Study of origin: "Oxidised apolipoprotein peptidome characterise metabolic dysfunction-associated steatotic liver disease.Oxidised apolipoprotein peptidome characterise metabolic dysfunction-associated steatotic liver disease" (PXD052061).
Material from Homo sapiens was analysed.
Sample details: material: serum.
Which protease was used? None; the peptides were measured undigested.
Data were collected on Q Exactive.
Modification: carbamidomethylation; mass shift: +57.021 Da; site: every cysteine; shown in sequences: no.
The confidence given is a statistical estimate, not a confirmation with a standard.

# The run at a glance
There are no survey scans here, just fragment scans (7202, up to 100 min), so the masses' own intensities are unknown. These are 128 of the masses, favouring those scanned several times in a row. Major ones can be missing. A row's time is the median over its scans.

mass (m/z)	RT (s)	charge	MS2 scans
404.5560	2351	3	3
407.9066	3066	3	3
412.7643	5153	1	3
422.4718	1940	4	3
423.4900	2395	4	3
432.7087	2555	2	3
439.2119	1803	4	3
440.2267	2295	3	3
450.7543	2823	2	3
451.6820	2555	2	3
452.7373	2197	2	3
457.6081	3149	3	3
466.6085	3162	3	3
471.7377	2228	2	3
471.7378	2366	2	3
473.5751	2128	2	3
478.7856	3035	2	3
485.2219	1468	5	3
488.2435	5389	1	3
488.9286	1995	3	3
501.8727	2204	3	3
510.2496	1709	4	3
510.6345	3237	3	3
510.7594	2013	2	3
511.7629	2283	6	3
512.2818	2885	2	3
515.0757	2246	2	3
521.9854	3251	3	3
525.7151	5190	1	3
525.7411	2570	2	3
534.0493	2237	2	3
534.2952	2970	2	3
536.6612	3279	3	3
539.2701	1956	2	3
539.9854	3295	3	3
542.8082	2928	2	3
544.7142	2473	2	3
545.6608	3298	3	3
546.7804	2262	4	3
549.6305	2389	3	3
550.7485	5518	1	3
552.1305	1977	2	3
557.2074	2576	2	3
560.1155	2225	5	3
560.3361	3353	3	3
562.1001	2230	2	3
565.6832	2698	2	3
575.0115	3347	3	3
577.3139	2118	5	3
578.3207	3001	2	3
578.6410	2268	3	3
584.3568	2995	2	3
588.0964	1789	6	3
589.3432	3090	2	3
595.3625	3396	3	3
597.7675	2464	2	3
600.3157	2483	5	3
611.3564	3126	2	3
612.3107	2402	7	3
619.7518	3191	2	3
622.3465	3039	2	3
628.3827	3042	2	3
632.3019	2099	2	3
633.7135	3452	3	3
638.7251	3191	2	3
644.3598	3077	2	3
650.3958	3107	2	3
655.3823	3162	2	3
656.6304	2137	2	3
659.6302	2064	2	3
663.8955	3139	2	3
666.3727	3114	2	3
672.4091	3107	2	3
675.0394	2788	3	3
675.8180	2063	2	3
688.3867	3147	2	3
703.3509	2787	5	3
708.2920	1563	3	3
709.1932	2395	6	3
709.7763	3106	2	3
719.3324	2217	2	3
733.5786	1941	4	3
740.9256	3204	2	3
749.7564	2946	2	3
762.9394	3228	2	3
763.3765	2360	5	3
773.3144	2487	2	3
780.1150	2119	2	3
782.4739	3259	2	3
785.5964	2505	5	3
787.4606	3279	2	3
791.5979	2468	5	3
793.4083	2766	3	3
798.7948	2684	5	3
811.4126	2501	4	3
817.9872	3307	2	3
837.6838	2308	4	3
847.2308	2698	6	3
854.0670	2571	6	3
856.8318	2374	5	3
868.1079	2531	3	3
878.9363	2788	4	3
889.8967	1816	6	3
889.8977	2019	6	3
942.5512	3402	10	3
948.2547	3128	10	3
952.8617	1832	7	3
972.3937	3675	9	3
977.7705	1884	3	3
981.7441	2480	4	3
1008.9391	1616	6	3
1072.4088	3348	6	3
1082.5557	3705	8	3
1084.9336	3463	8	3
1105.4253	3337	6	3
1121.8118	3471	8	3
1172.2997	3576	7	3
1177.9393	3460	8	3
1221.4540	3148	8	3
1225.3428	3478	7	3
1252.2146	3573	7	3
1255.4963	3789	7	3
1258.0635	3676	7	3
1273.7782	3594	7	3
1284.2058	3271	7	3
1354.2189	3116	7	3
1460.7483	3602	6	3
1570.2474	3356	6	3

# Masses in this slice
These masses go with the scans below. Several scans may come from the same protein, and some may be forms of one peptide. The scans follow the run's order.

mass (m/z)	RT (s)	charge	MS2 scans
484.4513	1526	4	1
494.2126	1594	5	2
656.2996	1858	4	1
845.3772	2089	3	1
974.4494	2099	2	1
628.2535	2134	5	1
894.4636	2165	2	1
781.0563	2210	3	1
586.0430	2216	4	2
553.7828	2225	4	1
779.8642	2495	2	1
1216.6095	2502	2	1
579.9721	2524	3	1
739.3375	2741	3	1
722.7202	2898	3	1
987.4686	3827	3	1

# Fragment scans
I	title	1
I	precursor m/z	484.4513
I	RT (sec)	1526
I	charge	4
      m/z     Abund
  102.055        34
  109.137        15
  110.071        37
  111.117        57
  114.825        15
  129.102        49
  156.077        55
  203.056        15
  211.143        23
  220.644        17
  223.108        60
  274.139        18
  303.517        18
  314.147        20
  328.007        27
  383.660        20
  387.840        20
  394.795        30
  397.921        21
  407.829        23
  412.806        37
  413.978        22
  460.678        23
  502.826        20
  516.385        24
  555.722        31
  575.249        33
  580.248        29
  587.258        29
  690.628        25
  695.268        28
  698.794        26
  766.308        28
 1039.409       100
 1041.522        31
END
Proposed sequence: SYKMADEAGSEADHEGTH
P(correct): 0.90
Source protein: Fibrinogen alpha chain (FGA, P02671)
Identified fragments: y1 at 156.08 | y3 at 314.15 | y5 at 580.25 | y6 at 695.27 | y7 at 766.31 | y7(2+) at 383.66 | y10 at 1039.41 | y11(2+) at 555.72 | a2 at 223.11 | Imm-E at 102.06 | Imm-H at 110.07

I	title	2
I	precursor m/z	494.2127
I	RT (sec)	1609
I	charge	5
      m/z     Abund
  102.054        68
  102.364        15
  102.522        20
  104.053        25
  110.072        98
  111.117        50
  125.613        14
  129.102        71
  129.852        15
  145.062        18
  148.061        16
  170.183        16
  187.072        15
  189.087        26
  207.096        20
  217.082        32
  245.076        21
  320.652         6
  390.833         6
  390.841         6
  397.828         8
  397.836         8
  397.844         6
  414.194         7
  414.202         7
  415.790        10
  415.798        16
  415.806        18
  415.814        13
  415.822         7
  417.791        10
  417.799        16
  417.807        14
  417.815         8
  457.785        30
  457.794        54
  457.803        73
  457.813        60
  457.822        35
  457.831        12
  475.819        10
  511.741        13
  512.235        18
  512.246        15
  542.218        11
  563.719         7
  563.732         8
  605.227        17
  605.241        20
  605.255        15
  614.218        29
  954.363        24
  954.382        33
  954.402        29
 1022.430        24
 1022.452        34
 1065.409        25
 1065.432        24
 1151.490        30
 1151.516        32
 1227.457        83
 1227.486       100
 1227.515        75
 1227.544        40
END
Proposed sequence: ESKSYKMADEAGSEADHEGTHST
P(correct): 0.90
Source protein: Fibrinogen alpha chain (FGA, P02671)
Identified fragments: y2 at 207.10 | y9 at 954.38 | y10(2+) at 542.22 | y11(3+) at 390.83 | y12 at 1227.49 | b2 at 217.08 | b11(3+) at 414.19 | y10-H2O at 1065.43 | y12-H2O(2+) at 605.24 | b9-H2O at 1022.45 | b9-H2O(2+) at 511.74 | b9-NH3(2+) at 512.24 | b10-H2O at 1151.52 | a1 at 102.05 | a2 at 189.09 | Imm-M at 104.05 | Imm-H at 110.07 | b9-H2O(2+) iso1 at 512.25

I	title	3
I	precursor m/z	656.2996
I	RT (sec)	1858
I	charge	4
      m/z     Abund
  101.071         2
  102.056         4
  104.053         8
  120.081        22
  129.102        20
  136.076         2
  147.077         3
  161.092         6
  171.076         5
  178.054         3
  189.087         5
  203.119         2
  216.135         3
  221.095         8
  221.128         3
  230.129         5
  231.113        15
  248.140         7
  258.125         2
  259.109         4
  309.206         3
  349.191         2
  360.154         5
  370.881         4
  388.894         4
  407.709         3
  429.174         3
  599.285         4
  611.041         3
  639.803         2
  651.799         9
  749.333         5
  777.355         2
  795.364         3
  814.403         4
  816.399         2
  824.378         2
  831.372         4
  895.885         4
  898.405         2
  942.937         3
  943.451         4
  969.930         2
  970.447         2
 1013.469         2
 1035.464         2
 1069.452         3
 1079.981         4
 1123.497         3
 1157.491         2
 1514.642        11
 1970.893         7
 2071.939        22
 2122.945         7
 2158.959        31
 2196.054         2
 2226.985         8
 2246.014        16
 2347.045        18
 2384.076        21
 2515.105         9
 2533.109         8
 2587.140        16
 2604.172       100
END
Proposed sequence: QFTSSTSYNRGDSTFESKSYKMA
P(correct): 0.99
Source protein: Fibrinogen alpha chain (FGA, P02671)
Identified fragments: y2 at 221.10 | y3 at 349.19 | y5 at 599.29 | y7 at 814.40 | y7(2+) at 407.71 | y8 at 943.45 | y11(2+) at 639.80 | y17 at 1970.89 | y18 at 2071.94 | y19 at 2158.96 | y19(2+) at 1079.98 | y20 at 2246.01 | y20(2+) at 1123.50 | y20(3+) at 749.33 | y21 at 2347.05 | b22 at 2533.11 | y14-NH3(2+) at 795.36 | b2-H2O at 258.13 | b2-NH3 at 259.11 | b3-NH3 at 360.15 | b14-H2O at 1514.64 | b15-H2O(2+) at 831.37 | b16-H2O(2+) at 895.89 | b21-H2O at 2384.08 | b22-H2O at 2515.11 | a1 at 101.07 | a2 at 248.14 | p-H2O(4+) at 651.80 | internal TS-CO at 161.09 | internal TS-H2O at 171.08 | internal TS at 189.09 | internal SK at 216.14 | Imm-E at 102.06 | Imm-M at 104.05 | Imm-F at 120.08 | Imm-Y at 136.08

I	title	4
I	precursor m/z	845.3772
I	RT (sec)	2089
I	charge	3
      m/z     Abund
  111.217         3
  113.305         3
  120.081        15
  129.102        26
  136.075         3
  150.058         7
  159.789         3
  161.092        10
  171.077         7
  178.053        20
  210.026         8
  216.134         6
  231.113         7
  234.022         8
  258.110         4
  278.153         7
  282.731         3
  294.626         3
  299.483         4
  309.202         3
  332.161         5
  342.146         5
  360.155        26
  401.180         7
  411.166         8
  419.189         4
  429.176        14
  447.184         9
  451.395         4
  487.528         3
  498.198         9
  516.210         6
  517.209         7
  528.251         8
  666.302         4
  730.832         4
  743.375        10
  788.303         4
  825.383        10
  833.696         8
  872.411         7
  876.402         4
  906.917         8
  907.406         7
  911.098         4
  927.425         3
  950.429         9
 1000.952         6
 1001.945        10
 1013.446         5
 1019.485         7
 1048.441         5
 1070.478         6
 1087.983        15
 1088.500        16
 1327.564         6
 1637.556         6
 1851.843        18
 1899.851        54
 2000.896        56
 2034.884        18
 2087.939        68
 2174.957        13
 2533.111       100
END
Proposed sequence: (pyro)-QFTSSTSYNRGDSTFESKSYKM
P(correct): 0.99
Source protein: Fibrinogen alpha chain (FGA, P02671)
Identified fragments: y1 at 150.06 | y2 at 278.15 | y4 at 528.25 | y6 at 743.38 | y7 at 872.41 | y8 at 1019.49 | y14(2+) at 825.38 | y15(2+) at 906.92 | y16 at 1899.85 | y16(2+) at 950.43 | y17 at 2000.90 | y17(2+) at 1000.95 | y18 at 2087.94 | y19 at 2174.96 | y19(2+) at 1087.98 | b3 at 360.16 | b4 at 447.18 | b12 at 1327.56 | b3-H2O at 342.15 | b4-H2O at 429.18 | b5-H2O at 516.21 | a2 at 231.11 | a3 at 332.16 | a4 at 419.19 | internal SK at 216.13 | Imm-F at 120.08 | Imm-Y at 136.08

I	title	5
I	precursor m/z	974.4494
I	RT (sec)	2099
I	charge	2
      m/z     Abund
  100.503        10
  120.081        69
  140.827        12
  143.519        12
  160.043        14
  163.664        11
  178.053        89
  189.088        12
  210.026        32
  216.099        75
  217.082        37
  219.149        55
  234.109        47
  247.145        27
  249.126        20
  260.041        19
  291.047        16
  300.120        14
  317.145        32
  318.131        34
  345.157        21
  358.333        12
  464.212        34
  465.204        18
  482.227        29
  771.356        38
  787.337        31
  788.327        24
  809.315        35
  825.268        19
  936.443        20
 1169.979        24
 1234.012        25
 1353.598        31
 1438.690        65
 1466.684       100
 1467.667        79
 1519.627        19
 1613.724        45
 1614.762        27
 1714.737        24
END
Proposed sequence: FVSETESRGSESGIFTNT
P(correct): 0.90
Source protein: Fibrinogen alpha chain (FGA, P02671)
Identified fragments: y2 at 234.11 | y4 at 482.23 | b2 at 247.15 | b8 at 936.44 | b13 at 1353.60 | b14 at 1466.68 | y2-H2O at 216.10 | y2-NH3 at 217.08 | y3-H2O at 317.15 | y3-NH3 at 318.13 | y4-H2O at 464.21 | y4-NH3 at 465.20 | y14-H2O at 1467.67 | a2 at 219.15 | a14 at 1438.69 | internal FT at 249.13 | Imm-F at 120.08

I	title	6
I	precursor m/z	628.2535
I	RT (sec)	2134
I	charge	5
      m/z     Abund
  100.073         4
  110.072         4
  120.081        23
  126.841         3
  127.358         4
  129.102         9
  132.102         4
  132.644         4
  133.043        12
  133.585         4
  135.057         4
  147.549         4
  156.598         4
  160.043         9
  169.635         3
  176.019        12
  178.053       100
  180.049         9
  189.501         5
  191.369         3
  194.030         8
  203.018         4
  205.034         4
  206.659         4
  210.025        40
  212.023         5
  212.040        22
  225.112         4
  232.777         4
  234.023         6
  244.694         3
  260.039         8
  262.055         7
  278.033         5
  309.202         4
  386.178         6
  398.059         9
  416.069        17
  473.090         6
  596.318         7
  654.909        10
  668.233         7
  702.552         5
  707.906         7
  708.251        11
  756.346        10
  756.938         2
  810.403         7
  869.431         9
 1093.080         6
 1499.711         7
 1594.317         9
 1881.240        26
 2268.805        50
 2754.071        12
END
Proposed sequence: THFPICIFCCGCCHRSKCGMCCKT
P(correct): 0.60
Source protein: Hepcidin (HAMP, P81172), if the peptide is right
Identified fragments: y16(3+) at 707.91 | y17 at 2268.81 | y17(3+) at 756.94 | b3 at 386.18 | b5 at 596.32 | b6 at 756.35 | b7 at 869.43 | Imm-H at 110.07 | Imm-F at 120.08 | Imm-C(cam) at 133.04

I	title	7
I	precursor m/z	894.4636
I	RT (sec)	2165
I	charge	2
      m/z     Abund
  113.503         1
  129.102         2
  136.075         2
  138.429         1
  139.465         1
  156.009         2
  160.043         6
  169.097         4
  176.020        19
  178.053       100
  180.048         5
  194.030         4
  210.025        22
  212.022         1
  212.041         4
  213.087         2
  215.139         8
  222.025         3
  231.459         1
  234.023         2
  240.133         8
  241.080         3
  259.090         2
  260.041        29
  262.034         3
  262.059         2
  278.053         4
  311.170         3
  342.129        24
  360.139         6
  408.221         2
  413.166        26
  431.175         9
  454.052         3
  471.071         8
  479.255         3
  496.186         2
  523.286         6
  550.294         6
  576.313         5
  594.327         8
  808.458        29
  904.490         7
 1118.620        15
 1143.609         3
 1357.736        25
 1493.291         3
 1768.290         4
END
Proposed sequence: (ac)-SETAPAAPAAAPPAEKAPV
P(correct): 0.90
Source protein: Histone H1.2 (H1-2, P16403)
Identified fragments: y2 at 215.14 | y8 at 808.46 | y12 at 1118.62 | y15 at 1357.74 | b2 at 259.09 | b3 at 360.14 | b4 at 431.18 | b2-H2O at 241.08 | b3-H2O at 342.13 | b4-H2O at 413.17 | internal APA at 240.13 | internal APAA at 311.17 | internal PAAPA at 408.22 | internal PPAEK at 523.29

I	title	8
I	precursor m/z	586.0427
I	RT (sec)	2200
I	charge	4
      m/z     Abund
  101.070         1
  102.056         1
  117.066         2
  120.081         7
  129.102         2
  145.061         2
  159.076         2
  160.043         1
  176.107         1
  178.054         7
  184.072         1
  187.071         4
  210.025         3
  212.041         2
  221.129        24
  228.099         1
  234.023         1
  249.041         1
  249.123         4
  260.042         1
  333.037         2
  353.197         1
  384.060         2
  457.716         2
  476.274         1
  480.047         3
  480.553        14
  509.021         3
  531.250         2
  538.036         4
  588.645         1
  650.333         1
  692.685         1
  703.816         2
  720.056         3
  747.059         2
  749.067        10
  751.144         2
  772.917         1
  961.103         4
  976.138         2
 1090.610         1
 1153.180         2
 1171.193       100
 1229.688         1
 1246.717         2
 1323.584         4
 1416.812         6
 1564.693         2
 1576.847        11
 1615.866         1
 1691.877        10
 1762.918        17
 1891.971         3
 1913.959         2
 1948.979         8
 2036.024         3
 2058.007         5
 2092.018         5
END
Proposed sequence: TFGSGEADCGLRPLFEKKSLE
P(correct): 0.99
Source protein: Prothrombin (F2, P00734)
Identified fragments: y4 at 476.27 | y9 at 1090.61 | y10 at 1246.72 | y12 at 1416.81 | y13 at 1576.85 | y14 at 1691.88 | y15 at 1762.92 | y16 at 1891.97 | y17 at 1948.98 | y17(3+) at 650.33 | y18 at 2036.02 | b2 at 249.12 | y10-NH3 at 1229.69 | a2 at 221.13 | Imm-E at 102.06 | Imm-F at 120.08

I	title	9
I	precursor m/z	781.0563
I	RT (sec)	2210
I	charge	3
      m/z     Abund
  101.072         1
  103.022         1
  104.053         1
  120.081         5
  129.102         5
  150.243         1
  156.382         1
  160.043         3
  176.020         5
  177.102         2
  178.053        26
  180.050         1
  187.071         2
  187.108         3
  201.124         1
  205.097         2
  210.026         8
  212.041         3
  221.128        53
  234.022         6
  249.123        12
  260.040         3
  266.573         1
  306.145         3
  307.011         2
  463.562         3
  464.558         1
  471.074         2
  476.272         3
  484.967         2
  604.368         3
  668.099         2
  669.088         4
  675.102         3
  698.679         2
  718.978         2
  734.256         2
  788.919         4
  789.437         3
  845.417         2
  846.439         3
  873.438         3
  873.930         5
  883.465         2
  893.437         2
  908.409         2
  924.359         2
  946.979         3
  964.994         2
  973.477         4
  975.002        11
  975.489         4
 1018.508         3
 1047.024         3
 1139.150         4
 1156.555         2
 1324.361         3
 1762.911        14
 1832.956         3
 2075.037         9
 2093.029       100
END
Same neutral mass as scan 8, at another charge and at about the same time. Recurring here: scan 8's b2, y4 and y15.
Proposed sequence: TFGSGEADCGLRPLFEKKSLE
P(correct): 0.90
Source protein: Prothrombin (F2, P00734)
Identified fragments: y4 at 476.27 | y5 at 604.37 | y13(2+) at 788.92 | y14(2+) at 846.44 | y15 at 1762.91 | y17(2+) at 975.00 | y18(2+) at 1018.51 | y19 at 2093.03 | y19(2+) at 1047.02 | b2 at 249.12 | b3 at 306.15 | y15-NH3(2+) at 873.44 | y19-H2O at 2075.04 | a2 at 221.13 | internal FG-CO at 177.10 | internal GE at 187.07 | internal SL at 201.12 | internal FG at 205.10 | Imm-F at 120.08

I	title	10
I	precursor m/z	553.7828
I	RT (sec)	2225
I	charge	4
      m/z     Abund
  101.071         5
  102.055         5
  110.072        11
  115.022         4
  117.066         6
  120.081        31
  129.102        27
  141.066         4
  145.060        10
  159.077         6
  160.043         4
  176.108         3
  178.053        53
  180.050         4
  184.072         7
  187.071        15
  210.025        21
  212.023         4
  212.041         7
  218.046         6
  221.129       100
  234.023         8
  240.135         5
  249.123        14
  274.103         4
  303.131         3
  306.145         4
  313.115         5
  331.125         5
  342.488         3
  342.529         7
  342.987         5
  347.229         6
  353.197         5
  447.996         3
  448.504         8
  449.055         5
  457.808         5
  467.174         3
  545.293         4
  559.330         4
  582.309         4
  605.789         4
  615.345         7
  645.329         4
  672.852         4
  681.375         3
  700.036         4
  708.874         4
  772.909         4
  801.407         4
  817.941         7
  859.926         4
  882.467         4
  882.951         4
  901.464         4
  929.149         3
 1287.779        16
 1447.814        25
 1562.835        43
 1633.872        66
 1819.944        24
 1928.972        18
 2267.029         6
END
Against scan 8, the neutral mass is about 129.04 Da lighter. The peaks in common include scan 8's b2. Shifted by that mass: that scan's y4 to 347.23 (y3 here), y12 to 1287.78 (y11 here), y13 to 1447.81 (y12 here), y14 to 1562.84 (y13 here), y15 to 1633.87 (y14 here).
Proposed sequence: TFGSGEADCGLRPLFEKKSL
P(correct): 0.90
Source protein: Prothrombin (F2, P00734)
Identified fragments: y3 at 347.23 | y11 at 1287.78 | y12 at 1447.81 | y13 at 1562.84 | y14 at 1633.87 | y14(3+) at 545.29 | y16 at 1819.94 | b2 at 249.12 | b3 at 306.15 | y16-H2O(2+) at 901.46 | a2 at 221.13 | internal GS-CO at 117.07 | internal GS at 145.06 | internal GE-CO at 159.08 | internal GE at 187.07 | internal SGE at 274.10 | internal GSGE at 331.13 | Imm-E at 102.06 | Imm-F at 120.08

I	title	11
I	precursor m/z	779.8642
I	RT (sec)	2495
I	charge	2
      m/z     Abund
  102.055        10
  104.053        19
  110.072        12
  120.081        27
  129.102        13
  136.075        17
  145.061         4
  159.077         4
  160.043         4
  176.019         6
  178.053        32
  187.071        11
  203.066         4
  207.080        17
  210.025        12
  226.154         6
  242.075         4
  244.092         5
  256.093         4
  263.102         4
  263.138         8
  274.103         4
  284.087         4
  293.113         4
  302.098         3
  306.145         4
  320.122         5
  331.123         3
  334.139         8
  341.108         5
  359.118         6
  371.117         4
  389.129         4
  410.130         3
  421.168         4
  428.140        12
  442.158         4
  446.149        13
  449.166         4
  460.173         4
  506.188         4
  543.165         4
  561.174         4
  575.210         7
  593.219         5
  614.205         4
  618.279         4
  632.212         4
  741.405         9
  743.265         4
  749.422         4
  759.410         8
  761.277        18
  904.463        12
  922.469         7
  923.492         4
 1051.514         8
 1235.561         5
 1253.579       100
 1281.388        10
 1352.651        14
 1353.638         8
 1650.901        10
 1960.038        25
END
Proposed sequence: EGLRVGFYESDVMG
P(correct): 0.99
Source protein: Alpha-2-macroglobulin (A2M, P01023)
Identified fragments: y2 at 207.08 | y3 at 306.15 | y4 at 421.17 | b2 at 187.07 | b7 at 759.41 | b8 at 922.47 | b9 at 1051.51 | b11 at 1253.58 | b12 at 1352.65 | b7-H2O at 741.41 | b8-H2O at 904.46 | b11-H2O at 1235.56 | b11-H2O(2+) at 618.28 | a1 at 102.06 | a2 at 159.08 | internal SD at 203.07 | internal YE at 293.11 | Imm-M at 104.05 | Imm-F at 120.08 | Imm-Y at 136.08

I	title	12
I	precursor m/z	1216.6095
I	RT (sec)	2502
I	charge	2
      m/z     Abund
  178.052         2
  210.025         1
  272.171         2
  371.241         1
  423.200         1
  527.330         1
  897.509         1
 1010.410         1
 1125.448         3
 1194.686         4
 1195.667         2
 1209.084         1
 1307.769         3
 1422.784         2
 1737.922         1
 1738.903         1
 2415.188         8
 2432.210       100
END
Proposed sequence: PPNNSNAAEDDLPTVELQGVVPR
P(correct): 0.90
Source protein: Coagulation factor XIII A chain (F13A1, P00488)
Identified fragments: y2 at 272.17 | y3 at 371.24 | y5 at 527.33 | y8 at 897.51 | y11 at 1194.69 | y12 at 1307.77 | y13 at 1422.78 | y16 at 1737.92 | b4 at 423.20 | b10 at 1010.41 | b11 at 1125.45 | p at 2432.21

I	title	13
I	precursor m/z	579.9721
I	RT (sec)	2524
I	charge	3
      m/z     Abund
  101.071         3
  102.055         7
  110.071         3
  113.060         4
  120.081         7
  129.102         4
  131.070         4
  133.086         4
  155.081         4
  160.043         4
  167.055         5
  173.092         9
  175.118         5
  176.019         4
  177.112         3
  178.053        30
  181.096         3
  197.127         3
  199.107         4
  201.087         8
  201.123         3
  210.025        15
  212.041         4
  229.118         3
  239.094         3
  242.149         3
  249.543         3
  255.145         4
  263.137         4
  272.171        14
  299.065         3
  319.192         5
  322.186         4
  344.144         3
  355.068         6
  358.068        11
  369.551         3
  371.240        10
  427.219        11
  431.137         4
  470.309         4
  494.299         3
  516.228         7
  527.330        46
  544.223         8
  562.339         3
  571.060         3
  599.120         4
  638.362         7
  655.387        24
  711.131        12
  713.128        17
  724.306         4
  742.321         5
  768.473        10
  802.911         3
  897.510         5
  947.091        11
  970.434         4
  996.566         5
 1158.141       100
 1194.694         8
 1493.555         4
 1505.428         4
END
Relative to scan 12, the neutral mass is about 694.31 Da lighter. Recurring here: scan 12's y2, y3, y5, y8 and y11. Moved by the same mass: that scan's b11 to 431.14 (b4 here).
Proposed sequence: AEDDLPTVELQGVVPR
P(correct): 0.99
Source protein: Coagulation factor XIII A chain (F13A1, P00488)
Identified fragments: y1 at 175.12 | y2 at 272.17 | y3 at 371.24 | y4 at 470.31 | y5 at 527.33 | y6 at 655.39 | y7 at 768.47 | y8 at 897.51 | y9 at 996.57 | y11 at 1194.69 | b2 at 201.09 | b4 at 431.14 | b5 at 544.22 | b7 at 742.32 | b9 at 970.43 | y2-NH3 at 255.15 | y6-NH3 at 638.36 | b7-H2O at 724.31 | a2 at 173.09 | a5 at 516.23 | internal DDL at 344.14 | internal DLPT at 427.22 | Imm-Q at 101.07 | Imm-E at 102.06

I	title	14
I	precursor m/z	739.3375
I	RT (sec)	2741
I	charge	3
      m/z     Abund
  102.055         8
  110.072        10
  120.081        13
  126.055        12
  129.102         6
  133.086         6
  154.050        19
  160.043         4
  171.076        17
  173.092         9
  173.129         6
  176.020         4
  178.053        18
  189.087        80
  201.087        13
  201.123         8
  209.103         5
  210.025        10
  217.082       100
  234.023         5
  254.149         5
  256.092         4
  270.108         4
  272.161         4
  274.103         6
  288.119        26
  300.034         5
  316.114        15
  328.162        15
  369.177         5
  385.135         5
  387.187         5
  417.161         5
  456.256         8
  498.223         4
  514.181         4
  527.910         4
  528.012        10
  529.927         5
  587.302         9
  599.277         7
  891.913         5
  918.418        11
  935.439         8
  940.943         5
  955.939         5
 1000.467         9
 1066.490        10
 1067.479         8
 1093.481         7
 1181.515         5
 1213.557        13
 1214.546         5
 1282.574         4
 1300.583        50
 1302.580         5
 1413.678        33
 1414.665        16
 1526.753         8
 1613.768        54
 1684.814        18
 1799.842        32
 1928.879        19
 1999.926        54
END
Proposed sequence: SEAEDASLLSFMQGYMKHAT
P(correct): 0.99
Source protein: Apolipoprotein C-III (APOC3, P02656)
Identified fragments: y3 at 328.16 | y4 at 456.26 | y5 at 587.30 | y8 at 935.44 | y9 at 1066.49 | y10 at 1213.56 | y11 at 1300.58 | y12 at 1413.68 | y13 at 1526.75 | y14 at 1613.77 | y15 at 1684.81 | y16 at 1799.84 | y17 at 1928.88 | y18 at 1999.93 | y18(2+) at 1000.47 | b2 at 217.08 | b3 at 288.12 | b4 at 417.16 | y1-H2O at 102.06 | y2-H2O at 173.09 | y8-NH3 at 918.42 | y11-H2O at 1282.57 | y16-NH3(2+) at 891.91 | y17-H2O(2+) at 955.94 | b3-H2O at 270.11 | b5-H2O at 514.18 | a2 at 189.09 | internal SL-CO at 173.13 | internal EA at 201.09 | internal SL at 201.12 | internal HA at 209.10 | internal ASL-H2O at 254.15 | internal DAS-H2O at 256.09 | internal ASL at 272.16 | internal DAS at 274.10 | internal AED at 316.11 | internal DASL at 387.19 | Imm-H at 110.07 | Imm-F at 120.08

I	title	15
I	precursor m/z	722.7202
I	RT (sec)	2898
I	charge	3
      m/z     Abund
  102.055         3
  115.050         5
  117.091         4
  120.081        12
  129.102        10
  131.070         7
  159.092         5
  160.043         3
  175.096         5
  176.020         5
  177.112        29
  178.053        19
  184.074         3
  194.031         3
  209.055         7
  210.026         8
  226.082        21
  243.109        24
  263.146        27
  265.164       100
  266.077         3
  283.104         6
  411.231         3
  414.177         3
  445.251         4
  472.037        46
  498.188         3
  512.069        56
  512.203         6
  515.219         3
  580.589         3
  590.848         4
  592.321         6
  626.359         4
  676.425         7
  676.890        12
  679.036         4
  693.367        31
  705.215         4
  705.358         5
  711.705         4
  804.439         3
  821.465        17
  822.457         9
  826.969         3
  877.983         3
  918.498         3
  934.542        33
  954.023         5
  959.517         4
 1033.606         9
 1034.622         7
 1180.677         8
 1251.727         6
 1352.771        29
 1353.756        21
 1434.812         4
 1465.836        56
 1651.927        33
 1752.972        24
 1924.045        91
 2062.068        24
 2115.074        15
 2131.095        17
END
Proposed sequence: NQGNTWLTAFVLKTFAQAR
P(correct): 0.99
Source protein: Alpha-2-macroglobulin (A2M, P01023) (or a close relative)
Identified fragments: y4 at 445.25 | y5 at 592.32 | y6 at 693.37 | y7 at 821.47 | y7(2+) at 411.23 | y8 at 934.54 | y9 at 1033.61 | y10 at 1180.68 | y10(2+) at 590.85 | y11 at 1251.73 | y11(2+) at 626.36 | y12 at 1352.77 | y12(2+) at 676.89 | y13 at 1465.84 | y14 at 1651.93 | y15 at 1752.97 | y17 at 1924.05 | b2 at 243.11 | b4 at 414.18 | b5 at 515.22 | y7-NH3 at 804.44 | y17-NH3(2+) at 954.02 | b2-NH3 at 226.08 | b3-NH3 at 283.10 | b5-NH3 at 498.19 | Imm-F at 120.08 | Imm-W at 159.09

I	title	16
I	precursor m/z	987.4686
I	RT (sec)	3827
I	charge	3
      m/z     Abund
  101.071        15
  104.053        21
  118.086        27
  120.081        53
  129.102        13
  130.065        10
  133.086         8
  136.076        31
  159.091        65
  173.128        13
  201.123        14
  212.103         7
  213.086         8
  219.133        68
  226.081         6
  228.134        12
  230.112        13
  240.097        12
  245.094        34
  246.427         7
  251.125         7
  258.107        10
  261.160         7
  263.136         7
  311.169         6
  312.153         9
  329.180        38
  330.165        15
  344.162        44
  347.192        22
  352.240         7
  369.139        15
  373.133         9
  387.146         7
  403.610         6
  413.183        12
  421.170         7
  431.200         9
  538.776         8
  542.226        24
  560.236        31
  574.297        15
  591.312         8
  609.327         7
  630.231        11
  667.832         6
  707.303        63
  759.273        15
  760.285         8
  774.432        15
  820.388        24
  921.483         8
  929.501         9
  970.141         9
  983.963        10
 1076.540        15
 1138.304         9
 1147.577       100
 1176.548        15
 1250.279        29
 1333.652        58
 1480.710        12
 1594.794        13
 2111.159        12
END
Proposed sequence: (ac)-AMVSEFLKQAWFIENEEQEYVQTV
P(correct): 0.99
Source protein: Annexin A1 (ANXA1, P04083)
Identified fragments: y1 at 118.09 | y2 at 219.13 | y3 at 347.19 | y5 at 609.33 | b2 at 245.09 | b3 at 344.16 | b4 at 431.20 | b5 at 560.24 | b6 at 707.30 | b7 at 820.39 | b9 at 1076.54 | b9(2+) at 538.78 | b10 at 1147.58 | b10(2+) at 574.30 | b11 at 1333.65 | b12 at 1480.71 | b19(2+) at 1176.55 | y2-H2O at 201.12 | y3-H2O at 329.18 | y3-NH3 at 330.17 | y5-H2O at 591.31 | b4-H2O at 413.18 | b5-H2O at 542.23 | internal QT-H2O at 212.10 | internal VQ at 228.13 | internal QT at 230.11 | internal EQ-H2O at 240.10 | internal EQ at 258.11 | internal FL at 261.16 | internal YV at 263.14 | internal ENE at 373.13 | internal QEY at 421.17 | Imm-Q at 101.07 | Imm-M at 104.05 | Imm-F at 120.08 | Imm-Y at 136.08 | Imm-W at 159.09

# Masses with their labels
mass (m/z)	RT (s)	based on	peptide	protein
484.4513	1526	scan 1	SYKMADEAGSEADHEGTH	FGA
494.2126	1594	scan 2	ESKSYKMADEAGSEADHEGTHST	FGA
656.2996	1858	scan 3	QFTSSTSYNRGDSTFESKSYKMA	FGA
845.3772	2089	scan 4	(pyro)-QFTSSTSYNRGDSTFESKSYKM	FGA
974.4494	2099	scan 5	FVSETESRGSESGIFTNT	FGA
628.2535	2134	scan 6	THFPICIFCCGCCHRSKCGMCCKT (uncertain)	HAMP, if the peptide is right
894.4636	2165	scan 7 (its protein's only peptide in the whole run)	(ac)-SETAPAAPAAAPPAEKAPV	H1-2 (rests on one peptide)
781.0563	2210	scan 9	TFGSGEADCGLRPLFEKKSLE	F2
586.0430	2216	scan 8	TFGSGEADCGLRPLFEKKSLE	F2
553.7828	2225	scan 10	TFGSGEADCGLRPLFEKKSL	F2
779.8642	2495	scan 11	EGLRVGFYESDVMG	A2M
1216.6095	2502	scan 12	PPNNSNAAEDDLPTVELQGVVPR	F13A1
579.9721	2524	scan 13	AEDDLPTVELQGVVPR	F13A1
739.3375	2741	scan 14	SEAEDASLLSFMQGYMKHAT	APOC3
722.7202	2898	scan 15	NQGNTWLTAFVLKTFAQAR	A2M (or a close relative)
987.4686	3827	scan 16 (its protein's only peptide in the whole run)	(ac)-AMVSEFLKQAWFIENEEQEYVQTV	ANXA1 (rests on one peptide)

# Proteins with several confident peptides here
- Scans 1, 2, 3, 4 and 5: 5 peptides of Fibrinogen alpha chain (FGA, P02671). These scans cover residues 540-557 and 582-619 of its 866 residues.
- Scans 8, 9 and 10: 2 peptides of Prothrombin (F2, P00734). These scans cover residues 328-348 of its 622 residues.
- Scans 11 and 15: 2 peptides of Alpha-2-macroglobulin (A2M, P01023). These scans cover residues 701-714 and 1035-1053 of its 1474 residues. 1 of the peptides could also come from a close relative.
- Scans 12 and 13: 2 peptides of Coagulation factor XIII A chain (F13A1, P00488). These scans cover residues 16-38 of its 732 residues.